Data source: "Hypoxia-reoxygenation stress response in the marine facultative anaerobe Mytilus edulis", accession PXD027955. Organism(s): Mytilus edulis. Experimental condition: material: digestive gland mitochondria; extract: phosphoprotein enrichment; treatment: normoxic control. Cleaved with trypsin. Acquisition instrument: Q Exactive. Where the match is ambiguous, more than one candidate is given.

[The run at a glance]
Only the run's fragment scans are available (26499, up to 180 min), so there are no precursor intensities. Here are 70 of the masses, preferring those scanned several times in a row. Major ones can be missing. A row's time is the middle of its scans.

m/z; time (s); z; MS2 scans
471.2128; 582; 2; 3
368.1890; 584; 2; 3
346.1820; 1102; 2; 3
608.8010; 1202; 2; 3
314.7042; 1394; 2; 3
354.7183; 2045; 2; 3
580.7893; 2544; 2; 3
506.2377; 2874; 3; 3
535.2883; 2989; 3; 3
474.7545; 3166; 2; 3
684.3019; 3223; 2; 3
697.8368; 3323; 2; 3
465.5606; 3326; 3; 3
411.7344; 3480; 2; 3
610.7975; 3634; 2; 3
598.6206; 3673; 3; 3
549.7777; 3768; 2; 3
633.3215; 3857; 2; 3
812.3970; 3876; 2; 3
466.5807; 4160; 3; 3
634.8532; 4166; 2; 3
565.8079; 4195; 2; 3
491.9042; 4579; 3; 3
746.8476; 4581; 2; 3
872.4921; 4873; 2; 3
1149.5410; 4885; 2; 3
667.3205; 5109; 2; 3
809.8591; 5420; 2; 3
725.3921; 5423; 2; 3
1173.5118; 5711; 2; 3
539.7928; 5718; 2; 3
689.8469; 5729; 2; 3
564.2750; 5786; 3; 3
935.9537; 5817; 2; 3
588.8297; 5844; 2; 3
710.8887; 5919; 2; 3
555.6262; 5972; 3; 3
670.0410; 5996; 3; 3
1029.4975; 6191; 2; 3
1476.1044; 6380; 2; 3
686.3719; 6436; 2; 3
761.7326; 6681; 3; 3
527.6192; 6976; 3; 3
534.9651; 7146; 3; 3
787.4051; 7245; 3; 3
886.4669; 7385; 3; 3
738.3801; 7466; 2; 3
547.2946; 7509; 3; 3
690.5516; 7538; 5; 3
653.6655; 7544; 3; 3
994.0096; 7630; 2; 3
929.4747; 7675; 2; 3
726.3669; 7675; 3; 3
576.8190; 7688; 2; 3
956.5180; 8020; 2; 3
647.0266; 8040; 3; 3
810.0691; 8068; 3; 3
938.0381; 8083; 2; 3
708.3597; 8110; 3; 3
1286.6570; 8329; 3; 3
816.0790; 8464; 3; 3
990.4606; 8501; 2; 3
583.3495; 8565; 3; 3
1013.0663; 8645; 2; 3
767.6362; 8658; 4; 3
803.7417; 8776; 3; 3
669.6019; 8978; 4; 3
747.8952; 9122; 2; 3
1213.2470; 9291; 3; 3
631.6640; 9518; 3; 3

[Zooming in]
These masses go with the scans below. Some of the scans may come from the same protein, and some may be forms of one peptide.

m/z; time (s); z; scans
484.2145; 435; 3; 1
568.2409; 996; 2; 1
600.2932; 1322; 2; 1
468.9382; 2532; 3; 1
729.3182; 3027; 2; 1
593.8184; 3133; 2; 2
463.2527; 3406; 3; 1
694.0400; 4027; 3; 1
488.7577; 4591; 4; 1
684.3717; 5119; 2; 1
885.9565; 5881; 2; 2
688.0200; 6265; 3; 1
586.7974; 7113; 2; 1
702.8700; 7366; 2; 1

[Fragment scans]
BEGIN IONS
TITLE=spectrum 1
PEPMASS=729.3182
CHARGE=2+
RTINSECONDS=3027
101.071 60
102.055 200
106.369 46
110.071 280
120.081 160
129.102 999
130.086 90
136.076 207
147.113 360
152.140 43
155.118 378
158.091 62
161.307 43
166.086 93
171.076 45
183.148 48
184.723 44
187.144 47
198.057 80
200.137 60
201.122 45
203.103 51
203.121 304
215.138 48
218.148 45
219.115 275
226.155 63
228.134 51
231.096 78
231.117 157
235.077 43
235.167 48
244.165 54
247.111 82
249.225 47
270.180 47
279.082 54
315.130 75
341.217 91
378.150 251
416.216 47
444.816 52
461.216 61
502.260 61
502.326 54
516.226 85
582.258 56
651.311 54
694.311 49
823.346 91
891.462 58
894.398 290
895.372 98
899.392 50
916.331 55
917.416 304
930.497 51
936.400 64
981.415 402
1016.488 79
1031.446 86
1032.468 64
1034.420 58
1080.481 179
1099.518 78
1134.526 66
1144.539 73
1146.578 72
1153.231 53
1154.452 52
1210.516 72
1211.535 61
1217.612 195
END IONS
Rank 1: VMM(ox)VSAEDM(ox)DVAK [0.65]; alternatively VM(ox)MVSAEDM(ox)DVAK [0.35]
Marked peaks under the best match: imm. E = 102.055, y1-H2O = 129.102, y1-NH3 = 130.086, y1 = 147.113, y2-H2O = 200.137, y2-NH3 = 201.122, a2 = 203.121, y2 = 218.148, b2 = 231.117, b3 = 378.150, y6 = 694.311, y7 = 823.346, y9-CH4SO = 917.416, y9 = 981.415, y10-CH4SO = 1016.488, y10 = 1080.481

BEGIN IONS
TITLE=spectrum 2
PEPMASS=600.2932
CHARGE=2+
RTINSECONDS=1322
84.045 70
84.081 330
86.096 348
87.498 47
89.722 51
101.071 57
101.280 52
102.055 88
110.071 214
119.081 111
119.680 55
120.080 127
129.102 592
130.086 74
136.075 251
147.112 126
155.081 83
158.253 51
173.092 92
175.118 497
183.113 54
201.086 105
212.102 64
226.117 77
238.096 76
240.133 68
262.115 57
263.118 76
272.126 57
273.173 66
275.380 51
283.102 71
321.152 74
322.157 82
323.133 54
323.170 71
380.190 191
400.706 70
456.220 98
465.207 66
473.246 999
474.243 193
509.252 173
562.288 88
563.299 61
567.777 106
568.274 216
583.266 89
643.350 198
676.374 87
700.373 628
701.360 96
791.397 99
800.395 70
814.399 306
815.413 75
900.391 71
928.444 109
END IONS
Rank 1: EAANNGGIPNSR [0.99]
Marked peaks: imm. E-H2O = 84.045, imm. L/I = 86.096, a1 = 102.055, a2 = 173.092, y1 = 175.118, b2 = 201.086, b3 = 272.126, y4-NH3 = 456.220, y4 = 473.246, y6 = 643.350, y7 = 700.373, y9 = 928.444

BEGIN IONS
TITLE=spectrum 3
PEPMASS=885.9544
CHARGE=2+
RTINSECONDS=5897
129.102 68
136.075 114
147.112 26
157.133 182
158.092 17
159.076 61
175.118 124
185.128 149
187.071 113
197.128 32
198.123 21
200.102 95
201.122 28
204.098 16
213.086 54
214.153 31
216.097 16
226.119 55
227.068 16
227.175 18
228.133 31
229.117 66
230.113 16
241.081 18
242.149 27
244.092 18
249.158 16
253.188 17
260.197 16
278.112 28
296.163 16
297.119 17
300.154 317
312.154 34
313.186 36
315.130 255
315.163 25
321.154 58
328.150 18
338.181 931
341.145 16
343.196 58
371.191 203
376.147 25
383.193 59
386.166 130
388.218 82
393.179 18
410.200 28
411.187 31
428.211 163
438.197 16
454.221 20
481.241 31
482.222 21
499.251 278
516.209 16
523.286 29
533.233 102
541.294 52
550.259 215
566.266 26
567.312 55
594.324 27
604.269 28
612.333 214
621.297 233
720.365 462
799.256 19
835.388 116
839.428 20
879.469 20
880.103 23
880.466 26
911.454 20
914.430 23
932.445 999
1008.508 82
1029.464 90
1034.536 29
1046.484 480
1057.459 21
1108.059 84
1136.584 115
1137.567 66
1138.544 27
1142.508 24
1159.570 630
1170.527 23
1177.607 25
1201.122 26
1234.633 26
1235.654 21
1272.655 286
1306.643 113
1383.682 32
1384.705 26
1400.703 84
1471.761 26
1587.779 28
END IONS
Rank 1: AIDAQILNPDVAPDYR [0.99]
Marked peaks: imm. Y = 136.075, a2 = 157.133, y1-NH3 = 158.092, int. DA-CO = 159.076, y1 = 175.118, b2 = 185.128, int. DA = 187.071, int. AQ = 200.102, int. ID-CO = 201.122, int. PD = 213.086, int. QI-CO = 214.153, int. IL = 227.175, int. LN = 228.133, int. ID = 229.117, int. QI = 242.149, b3 = 300.154, int. PDV = 312.154, int. AQI = 313.186, int. DAQ = 315.130, y2-NH3 = 321.154, y2 = 338.181, a4 = 343.196, b4 = 371.191, int. PDY = 376.147, int. PDVA = 383.193, int. IDAQ = 428.211, b5-H2O = 481.241, b5-NH3 = 482.222, b5 = 499.251, y4-NH3 = 533.233, y4 = 550.259, b6-H2O = 594.324, y5-NH3 = 604.269, b6 = 612.333, y5 = 621.297, y6 = 720.365, y7 = 835.388, y8-H2O = 914.430, y8 = 932.445, y9-NH3 = 1029.464, y9 = 1046.484, y10 = 1159.570, y11 = 1272.655, y12-NH3 = 1383.682, y12 = 1400.703, y13 = 1471.761

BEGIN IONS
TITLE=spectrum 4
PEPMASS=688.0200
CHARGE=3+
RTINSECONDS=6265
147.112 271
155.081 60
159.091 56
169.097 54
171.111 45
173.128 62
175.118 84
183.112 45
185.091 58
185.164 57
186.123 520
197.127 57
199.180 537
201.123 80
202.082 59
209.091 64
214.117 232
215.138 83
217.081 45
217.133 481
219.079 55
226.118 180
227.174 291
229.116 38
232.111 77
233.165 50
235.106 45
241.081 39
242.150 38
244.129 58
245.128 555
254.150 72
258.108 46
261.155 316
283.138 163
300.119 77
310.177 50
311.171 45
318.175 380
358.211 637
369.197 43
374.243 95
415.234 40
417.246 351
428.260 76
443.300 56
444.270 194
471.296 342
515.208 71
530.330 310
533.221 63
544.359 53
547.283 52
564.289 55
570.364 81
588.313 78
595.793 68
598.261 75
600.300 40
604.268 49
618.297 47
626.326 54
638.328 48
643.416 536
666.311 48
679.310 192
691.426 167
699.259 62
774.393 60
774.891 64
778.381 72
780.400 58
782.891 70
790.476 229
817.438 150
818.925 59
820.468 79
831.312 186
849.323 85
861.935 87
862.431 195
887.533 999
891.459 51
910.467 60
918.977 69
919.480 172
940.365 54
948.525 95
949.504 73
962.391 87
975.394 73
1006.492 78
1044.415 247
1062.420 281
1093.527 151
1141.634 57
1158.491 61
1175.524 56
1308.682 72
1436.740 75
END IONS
Rank 1: NVNSDKSDDSIPFLLVGNK [0.99]
Marked peaks: y1 = 147.112, a2 = 186.123, b2 = 214.117, y2-NH3 = 244.129, y2 = 261.155, y3 = 318.175, int. IPF = 358.211, int. FLL = 374.243, y4 = 417.246, y8(2+) = 444.270, int. IPFL = 471.296, y5 = 530.330, int. PFLLV = 570.364, y6 = 643.416, y7 = 790.476, y8 = 887.533, b9 = 975.394, b10-H2O = 1044.415, b10 = 1062.420, b11-NH3 = 1158.491, b11 = 1175.524

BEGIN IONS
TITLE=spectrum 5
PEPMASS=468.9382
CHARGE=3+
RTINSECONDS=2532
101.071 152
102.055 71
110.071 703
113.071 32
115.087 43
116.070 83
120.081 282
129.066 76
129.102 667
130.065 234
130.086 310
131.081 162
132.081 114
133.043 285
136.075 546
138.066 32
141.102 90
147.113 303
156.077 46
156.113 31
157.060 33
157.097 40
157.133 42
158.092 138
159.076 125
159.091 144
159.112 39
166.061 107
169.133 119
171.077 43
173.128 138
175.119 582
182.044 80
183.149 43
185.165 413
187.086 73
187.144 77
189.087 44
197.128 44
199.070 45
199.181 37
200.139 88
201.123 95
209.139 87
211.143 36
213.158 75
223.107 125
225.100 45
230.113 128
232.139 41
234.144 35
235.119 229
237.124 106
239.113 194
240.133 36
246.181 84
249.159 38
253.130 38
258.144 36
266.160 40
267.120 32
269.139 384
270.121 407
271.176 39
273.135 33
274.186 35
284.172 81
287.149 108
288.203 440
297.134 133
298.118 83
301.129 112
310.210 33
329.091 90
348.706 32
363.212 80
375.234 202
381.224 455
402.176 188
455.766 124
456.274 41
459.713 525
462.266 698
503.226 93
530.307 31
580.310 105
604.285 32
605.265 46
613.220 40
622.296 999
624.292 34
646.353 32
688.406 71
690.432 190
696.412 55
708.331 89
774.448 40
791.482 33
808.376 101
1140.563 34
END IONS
Rank 1: unassigned

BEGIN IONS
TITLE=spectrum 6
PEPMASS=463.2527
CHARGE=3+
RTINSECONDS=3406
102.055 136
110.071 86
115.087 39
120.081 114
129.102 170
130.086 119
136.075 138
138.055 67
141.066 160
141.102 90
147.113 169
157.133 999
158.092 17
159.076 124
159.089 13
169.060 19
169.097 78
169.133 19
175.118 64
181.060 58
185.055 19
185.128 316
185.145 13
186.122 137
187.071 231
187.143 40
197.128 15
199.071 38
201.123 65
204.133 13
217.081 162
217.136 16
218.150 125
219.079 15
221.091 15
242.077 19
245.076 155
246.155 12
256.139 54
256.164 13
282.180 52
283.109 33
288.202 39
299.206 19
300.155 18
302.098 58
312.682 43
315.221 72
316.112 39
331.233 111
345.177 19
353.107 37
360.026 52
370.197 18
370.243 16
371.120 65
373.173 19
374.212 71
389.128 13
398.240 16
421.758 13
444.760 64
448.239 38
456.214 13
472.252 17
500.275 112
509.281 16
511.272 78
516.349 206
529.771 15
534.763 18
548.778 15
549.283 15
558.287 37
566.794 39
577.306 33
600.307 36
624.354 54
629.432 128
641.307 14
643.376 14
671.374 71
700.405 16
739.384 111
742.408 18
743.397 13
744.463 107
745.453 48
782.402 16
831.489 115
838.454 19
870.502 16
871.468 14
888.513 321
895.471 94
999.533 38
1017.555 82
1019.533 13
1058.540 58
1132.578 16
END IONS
Rank 1: AIADEEEKKVQK [0.90]
Marked peaks: imm. E = 102.055, y1-H2O = 129.102, y1-NH3 = 130.086, y1 = 147.113, a2 = 157.133, b2 = 185.128, b3 = 256.164, int. IAD = 300.155, int. ADE = 316.112, y7(2+) = 444.760, y8-H2O(2+) = 500.275, y8(2+) = 509.281, b10-NH3(2+) = 548.778, b10-NH3(2+) M+1 = 549.283, y9-NH3(2+) = 558.287, y9(2+) = 566.794, y7-H2O = 870.502, y7 = 888.513, y8 = 1017.555, y9 = 1132.578

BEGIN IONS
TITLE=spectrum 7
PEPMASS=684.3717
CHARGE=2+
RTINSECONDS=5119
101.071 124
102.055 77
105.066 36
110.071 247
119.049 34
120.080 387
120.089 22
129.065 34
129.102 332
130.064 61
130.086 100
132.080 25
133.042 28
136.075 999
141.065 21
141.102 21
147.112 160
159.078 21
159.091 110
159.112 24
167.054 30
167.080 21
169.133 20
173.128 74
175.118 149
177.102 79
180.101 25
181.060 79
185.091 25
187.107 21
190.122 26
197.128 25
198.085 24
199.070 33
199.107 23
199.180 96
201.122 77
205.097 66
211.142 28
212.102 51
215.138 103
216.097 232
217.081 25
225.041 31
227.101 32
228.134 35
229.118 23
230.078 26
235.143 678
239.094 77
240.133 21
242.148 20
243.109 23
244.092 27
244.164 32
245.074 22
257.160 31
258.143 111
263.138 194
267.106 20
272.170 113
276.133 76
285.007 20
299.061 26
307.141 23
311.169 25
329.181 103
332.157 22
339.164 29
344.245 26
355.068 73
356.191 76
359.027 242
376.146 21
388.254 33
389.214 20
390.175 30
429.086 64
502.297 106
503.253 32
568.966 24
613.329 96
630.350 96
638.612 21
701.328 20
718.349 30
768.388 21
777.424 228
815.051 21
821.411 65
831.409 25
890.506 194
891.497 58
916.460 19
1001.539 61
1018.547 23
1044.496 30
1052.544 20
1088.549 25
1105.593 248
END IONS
Rank 1: YVSQLFQNLQK [0.99]
Marked peaks: imm. Q = 101.071, imm. F = 120.080, y1-H2O = 129.102, y1-NH3 = 130.086, imm. Y = 136.075, y1 = 147.112, int. VS-CO = 159.112, int. VS = 187.107, int. SQ-H2O = 198.085, int. SQ = 216.097, int. NL = 228.134, a2 = 235.143, int. QL = 242.148, int. QN = 243.109, y2-H2O = 257.160, y2-NH3 = 258.143, b2 = 263.138, int. FQ = 276.133, int. SQL-H2O = 311.169, int. SQL = 329.181, b3-H2O = 332.157, int. QNL = 356.191, y3 = 388.254, y6(2+) = 389.214, int. FQN = 390.175, y4 = 502.297, y5-NH3 = 613.329, y5 = 630.350, y6 = 777.424, y7 = 890.506, y8-NH3 = 1001.539, y9 = 1105.593

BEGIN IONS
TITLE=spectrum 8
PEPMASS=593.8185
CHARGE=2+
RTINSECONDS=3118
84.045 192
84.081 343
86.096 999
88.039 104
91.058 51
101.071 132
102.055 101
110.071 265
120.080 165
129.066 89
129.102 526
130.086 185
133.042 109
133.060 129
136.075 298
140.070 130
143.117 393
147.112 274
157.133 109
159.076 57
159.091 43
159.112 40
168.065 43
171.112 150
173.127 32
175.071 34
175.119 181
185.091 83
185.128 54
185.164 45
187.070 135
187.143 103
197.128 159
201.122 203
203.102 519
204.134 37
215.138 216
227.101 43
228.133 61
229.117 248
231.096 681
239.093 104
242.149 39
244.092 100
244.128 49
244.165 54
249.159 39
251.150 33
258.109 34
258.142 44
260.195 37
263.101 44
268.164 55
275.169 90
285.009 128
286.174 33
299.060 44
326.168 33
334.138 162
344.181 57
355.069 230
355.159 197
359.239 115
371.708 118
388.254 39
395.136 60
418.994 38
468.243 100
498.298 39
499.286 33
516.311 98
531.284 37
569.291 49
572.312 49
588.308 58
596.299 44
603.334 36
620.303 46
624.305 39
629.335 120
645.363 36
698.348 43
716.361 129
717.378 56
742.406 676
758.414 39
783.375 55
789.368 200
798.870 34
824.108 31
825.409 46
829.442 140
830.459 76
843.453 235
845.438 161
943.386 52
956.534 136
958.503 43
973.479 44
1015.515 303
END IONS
Rank 1: AVGELQNDAIR as its M+1 isotope [0.85]
Marked peaks: imm. E-H2O = 84.045, imm. L/I = 86.096, imm. D = 88.039, imm. Q = 101.071, imm. E = 102.055, a2 = 143.117, b2 = 171.112, y1 = 175.119, b3 = 228.133, y3 = 359.239, y5 = 588.308, y6-H2O = 698.348, y6 = 716.361, y7 = 829.442, y8 = 958.503, y9 = 1015.515

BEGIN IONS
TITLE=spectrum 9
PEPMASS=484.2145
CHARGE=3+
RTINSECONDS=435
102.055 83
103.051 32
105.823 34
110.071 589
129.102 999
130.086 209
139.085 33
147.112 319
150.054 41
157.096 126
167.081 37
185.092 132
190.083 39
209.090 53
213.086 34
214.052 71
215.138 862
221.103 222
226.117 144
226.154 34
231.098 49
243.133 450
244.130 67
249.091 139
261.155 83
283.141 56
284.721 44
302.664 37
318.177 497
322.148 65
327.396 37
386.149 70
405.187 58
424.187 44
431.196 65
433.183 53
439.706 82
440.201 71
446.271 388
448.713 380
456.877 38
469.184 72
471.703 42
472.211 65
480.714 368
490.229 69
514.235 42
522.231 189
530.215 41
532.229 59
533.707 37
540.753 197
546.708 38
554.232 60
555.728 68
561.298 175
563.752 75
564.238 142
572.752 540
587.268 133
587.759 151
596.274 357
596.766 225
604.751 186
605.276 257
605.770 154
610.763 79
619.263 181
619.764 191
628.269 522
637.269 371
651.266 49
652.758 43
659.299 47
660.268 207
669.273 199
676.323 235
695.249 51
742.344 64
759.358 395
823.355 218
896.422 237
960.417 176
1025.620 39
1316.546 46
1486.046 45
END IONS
Rank 1: IETM(ox)HM(ox)DDKGNK [0.99]
Marked peaks: imm. E = 102.055, imm. H = 110.071, y1-H2O = 129.102, y1-NH3 = 130.086, y1 = 147.112, int. ET-H2O = 213.086, a2 = 215.138, int. ET = 231.098, b2 = 243.133, y2-NH3 = 244.130, int. TM(ox) = 249.091, y2 = 261.155, y3 = 318.177, int. TM(ox)H = 386.149, y4 = 446.271, y8-CH4SO(2+) = 448.713, y8-H2O(2+) = 471.703, y8(2+) = 480.714, y9-CH4SO(2+) = 522.231, y9(2+) = 554.232, y5 = 561.298, y10-CH4SO(2+) = 572.752, y10(2+) = 604.751, b5 = 628.269, b11(2+) = 652.758, y6-NH3 = 659.299, y11-H2O(2+) = 660.268, y11(2+) = 669.273, y6 = 676.323, y7-CH4SO = 759.358, y7 = 823.355, y8-CH4SO = 896.422, y8 = 960.417

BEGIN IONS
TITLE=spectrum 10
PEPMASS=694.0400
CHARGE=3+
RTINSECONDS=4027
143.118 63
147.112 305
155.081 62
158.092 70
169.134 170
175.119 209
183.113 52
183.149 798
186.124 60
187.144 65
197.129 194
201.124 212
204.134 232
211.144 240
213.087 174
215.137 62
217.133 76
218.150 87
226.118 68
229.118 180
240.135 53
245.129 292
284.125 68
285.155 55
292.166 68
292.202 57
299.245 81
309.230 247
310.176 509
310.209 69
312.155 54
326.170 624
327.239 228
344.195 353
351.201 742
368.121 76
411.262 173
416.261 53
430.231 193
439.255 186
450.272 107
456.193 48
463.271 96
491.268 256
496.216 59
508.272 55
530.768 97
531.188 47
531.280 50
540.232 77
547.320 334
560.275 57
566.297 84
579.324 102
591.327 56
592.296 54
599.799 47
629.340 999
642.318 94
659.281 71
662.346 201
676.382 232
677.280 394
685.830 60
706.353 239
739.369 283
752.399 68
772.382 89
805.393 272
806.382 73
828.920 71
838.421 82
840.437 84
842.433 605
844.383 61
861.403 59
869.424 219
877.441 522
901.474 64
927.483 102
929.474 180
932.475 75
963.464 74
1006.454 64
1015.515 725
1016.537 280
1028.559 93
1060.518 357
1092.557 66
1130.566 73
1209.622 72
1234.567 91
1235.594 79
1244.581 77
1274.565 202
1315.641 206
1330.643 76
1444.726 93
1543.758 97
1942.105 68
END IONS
Rank 1: KVVPIDIANDPIKHDDYK [0.99]
Marked peaks: y1 = 147.112, b4-NH3(2+) = 204.134, b2-NH3 = 211.144, y2-H2O = 292.166, a3 = 299.245, b3-H2O = 309.230, y2 = 310.176, b3-NH3 = 310.209, int. PID = 326.170, b3 = 327.239, int. HDD = 368.121, int. PIDI = 439.255, int. KHDD = 496.216, y8(2+) = 508.272, int. HDDY = 531.188, y4 = 540.232, int. PIKHD = 591.327, y5-H2O = 659.281, y5 = 677.280, y12-NH3(2+) = 706.353, y13(2+) = 772.382, y6 = 805.393, y14(2+) = 828.920, y15(2+) = 877.441, y8 = 1015.515, y9 = 1130.566, y10 = 1244.581, y11 = 1315.641, y13 = 1543.758

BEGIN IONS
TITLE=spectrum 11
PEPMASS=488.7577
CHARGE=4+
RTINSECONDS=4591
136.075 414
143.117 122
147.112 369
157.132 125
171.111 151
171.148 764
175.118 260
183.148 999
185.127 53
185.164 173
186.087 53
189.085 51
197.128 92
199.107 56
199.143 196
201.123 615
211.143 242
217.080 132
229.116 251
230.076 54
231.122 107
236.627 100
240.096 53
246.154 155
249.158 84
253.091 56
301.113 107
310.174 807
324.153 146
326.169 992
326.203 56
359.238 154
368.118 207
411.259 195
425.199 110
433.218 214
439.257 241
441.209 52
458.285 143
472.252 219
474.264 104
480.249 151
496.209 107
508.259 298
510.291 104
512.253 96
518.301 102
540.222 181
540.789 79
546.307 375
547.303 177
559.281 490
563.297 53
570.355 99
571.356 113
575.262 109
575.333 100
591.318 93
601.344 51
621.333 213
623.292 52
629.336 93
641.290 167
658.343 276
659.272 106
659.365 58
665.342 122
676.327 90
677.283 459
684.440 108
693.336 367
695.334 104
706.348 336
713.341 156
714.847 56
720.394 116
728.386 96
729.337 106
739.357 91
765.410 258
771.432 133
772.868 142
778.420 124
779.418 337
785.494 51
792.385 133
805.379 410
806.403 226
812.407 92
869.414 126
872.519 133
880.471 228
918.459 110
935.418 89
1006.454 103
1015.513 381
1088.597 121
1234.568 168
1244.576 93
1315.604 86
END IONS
Against scan 10, this peptide measures about 128.10 Da lighter. The peaks in common include scan 10's y1, y2, y4, y5, y6, y8, y8(2+) and y10. Shifted by that mass: that scan's b3 to 199.143 (b2 here).
Rank 1: VVPIDIANDPIKHDDYK [0.99]
Marked peaks: imm. Y = 136.075, y1 = 147.112, a2 = 171.148, b2 = 199.143, int. AND = 301.113, y2 = 310.174, int. PID = 326.169, int. HDD = 368.118, y3 = 425.199, int. KHDD = 496.209, y8(2+) = 508.259, int. PIDIA = 510.291, y4 = 540.222, int. PIKHD = 591.318, y5-H2O = 659.272, y5 = 677.283, y12-NH3(2+) = 706.348, y12(2+) = 714.847, y6 = 805.379, y7 = 918.459, y8 = 1015.513, y10 = 1244.576, y11 = 1315.604

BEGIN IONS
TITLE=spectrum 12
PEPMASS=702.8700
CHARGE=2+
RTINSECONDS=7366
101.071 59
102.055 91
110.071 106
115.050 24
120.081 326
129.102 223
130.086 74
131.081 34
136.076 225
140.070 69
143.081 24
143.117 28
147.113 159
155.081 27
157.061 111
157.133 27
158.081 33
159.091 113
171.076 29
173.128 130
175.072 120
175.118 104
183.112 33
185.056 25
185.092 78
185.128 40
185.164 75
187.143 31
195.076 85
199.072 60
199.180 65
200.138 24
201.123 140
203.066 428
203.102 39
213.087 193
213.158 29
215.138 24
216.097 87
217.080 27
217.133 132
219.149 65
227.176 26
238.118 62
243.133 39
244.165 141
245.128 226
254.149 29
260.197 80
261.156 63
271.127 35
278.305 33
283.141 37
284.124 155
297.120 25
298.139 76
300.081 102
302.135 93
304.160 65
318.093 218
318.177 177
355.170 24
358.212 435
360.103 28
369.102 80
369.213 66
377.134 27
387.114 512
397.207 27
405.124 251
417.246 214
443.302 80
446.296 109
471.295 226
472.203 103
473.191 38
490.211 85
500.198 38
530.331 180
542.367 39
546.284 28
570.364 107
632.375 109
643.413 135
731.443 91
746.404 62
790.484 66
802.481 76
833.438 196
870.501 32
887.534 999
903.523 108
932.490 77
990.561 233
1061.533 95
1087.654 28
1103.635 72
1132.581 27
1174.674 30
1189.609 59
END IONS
Against scan 4, the neutral mass is about 657.31 Da lighter. Shared peaks include scan 4's y1, y2, y3, y4, y5, y6, y7 and y8.
Rank 1: SDDSIPFLLVGNK [0.99]
Marked peaks: imm. F = 120.081, y1-H2O = 129.102, y1-NH3 = 130.086, y1 = 147.113, a2 = 175.072, b2-H2O = 185.056, b2 = 203.066, y2 = 261.156, b3-H2O = 300.081, b3 = 318.093, y3 = 318.177, int. IPF = 358.212, b4-H2O = 387.114, b4 = 405.124, y4 = 417.246, int. IPFL = 471.295, b5-H2O = 500.198, y5 = 530.331, int. PFLLV = 570.364, y6 = 643.413, y7 = 790.484, y8-NH3 = 870.501, y8 = 887.534, y10 = 1087.654

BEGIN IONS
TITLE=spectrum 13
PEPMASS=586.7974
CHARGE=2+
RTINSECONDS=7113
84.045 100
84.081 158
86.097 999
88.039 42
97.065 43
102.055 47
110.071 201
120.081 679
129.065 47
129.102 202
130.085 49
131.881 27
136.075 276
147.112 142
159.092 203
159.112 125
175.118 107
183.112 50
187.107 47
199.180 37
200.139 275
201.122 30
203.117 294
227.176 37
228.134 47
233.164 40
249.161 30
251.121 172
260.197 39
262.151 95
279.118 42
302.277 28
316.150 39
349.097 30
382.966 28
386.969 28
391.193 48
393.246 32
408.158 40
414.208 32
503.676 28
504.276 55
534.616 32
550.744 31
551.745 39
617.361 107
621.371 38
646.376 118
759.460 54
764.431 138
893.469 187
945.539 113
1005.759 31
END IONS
Rank 1: unidentified

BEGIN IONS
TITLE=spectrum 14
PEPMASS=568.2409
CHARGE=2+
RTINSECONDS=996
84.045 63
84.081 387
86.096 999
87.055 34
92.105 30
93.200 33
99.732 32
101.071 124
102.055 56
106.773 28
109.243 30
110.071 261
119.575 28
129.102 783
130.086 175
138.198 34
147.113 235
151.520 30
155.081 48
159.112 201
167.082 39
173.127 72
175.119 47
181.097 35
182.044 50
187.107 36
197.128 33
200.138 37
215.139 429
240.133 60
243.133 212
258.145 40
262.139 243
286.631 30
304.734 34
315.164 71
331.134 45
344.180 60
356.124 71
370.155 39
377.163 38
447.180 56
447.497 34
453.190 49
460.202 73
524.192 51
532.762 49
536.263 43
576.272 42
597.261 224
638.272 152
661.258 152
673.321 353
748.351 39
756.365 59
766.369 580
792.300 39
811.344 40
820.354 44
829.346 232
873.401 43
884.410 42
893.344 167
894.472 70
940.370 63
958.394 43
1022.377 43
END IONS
Relative to scan 9, this peptide measures about 315.15 Da lighter. The peaks in common include that scan's b2 and y1. Moved by the same mass, divided by the ion's charge: scan 9's y10(2+) to 447.180 (y7(2+) here).
Rank 1: IETMHM(ox)DDK [0.99]
Marked peaks: imm. E-H2O = 84.045, imm. K-NH3 = 84.081, imm. L/I = 86.096, imm. E = 102.055, imm. H = 110.071, y1-H2O = 129.102, y1-NH3 = 130.086, y1 = 147.113, a2 = 215.139, b2 = 243.133, y2 = 262.139, y5(2+) = 331.134, b3 = 344.180, int. TMH = 370.155, y3 = 377.163, y7(2+) = 447.180, y4-CH4SO = 460.202, y4 = 524.192, y5-CH4SO = 597.261, y5 = 661.258, y6 = 792.300, y7-CH4SO = 829.346, y7 = 893.344, y8-CH4SO = 958.394, y8 = 1022.377

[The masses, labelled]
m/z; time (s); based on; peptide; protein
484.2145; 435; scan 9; IETM(ox)HM(ox)DDKGNK; Phosphatidylinositol transfer protein N-terminal domain-containing protein (A0A8S3R4W8)
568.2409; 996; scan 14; IETMHM(ox)DDK; Phosphatidylinositol transfer protein N-terminal domain-containing protein (A0A8S3R4W8)
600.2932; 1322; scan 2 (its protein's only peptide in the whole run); EAANNGGIPNSR; Heat shock 70 kDa protein 12B (A0A8S3Q0W7) (rests on one peptide)
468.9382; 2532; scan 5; unknown; -
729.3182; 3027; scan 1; VMM(ox)VSAEDM(ox)DVAK (site uncertain); NADH dehydrogenase [ubiquinone] 1 beta subcomplex subunit 7 (A0A8S3REY0)
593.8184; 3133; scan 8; AVGELQNDAIR as its M+1 isotope; Uncharacterized protein (A0A8S3QMV5)
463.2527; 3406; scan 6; AIADEEEKKVQK; a variant or close relative of Uncharacterized protein (A0A8S3QMV5)
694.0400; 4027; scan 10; KVVPIDIANDPIKHDDYK; Phosphatidylinositol transfer protein N-terminal domain-containing protein (A0A8S3R4W8)
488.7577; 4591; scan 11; VVPIDIANDPIKHDDYK; Phosphatidylinositol transfer protein N-terminal domain-containing protein (A0A8S3R4W8)
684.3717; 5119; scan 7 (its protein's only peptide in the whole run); YVSQLFQNLQK; PARS (A0A8S3TCW0) (rests on one peptide)
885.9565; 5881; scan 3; AIDAQILNPDVAPDYR; NADH dehydrogenase [ubiquinone] 1 beta subcomplex subunit 7 (A0A8S3REY0)
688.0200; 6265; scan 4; NVNSDKSDDSIPFLLVGNK; RALA (A0A8S3Q2M6)
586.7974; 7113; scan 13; unknown; -
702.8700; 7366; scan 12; SDDSIPFLLVGNK; RALA (A0A8S3Q2M6)

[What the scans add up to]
- Scans 1 and 3: 2 peptides of NADH dehydrogenase [ubiquinone] 1 beta subcomplex subunit 7 (MEDL_20828, A0A8S3REY0). These scans cover residues 354-369 and 388-400 of its 476 residues.
- Scans 4 and 12: 2 peptides of RALA (MEDL_5912, A0A8S3Q2M6). These scans cover residues 184-202 of its 277 residues.
- Scans 6 and 8: 2 peptides of Uncharacterized protein (MEDL_9947, A0A8S3QMV5) or of its close relatives.
- Scans 9, 10, 11 and 14: 4 peptides of Phosphatidylinositol transfer protein N-terminal domain-containing protein (MEDL_17288, A0A8S3R4W8). These scans cover residues 130-141 and 156-173 of its 286 residues.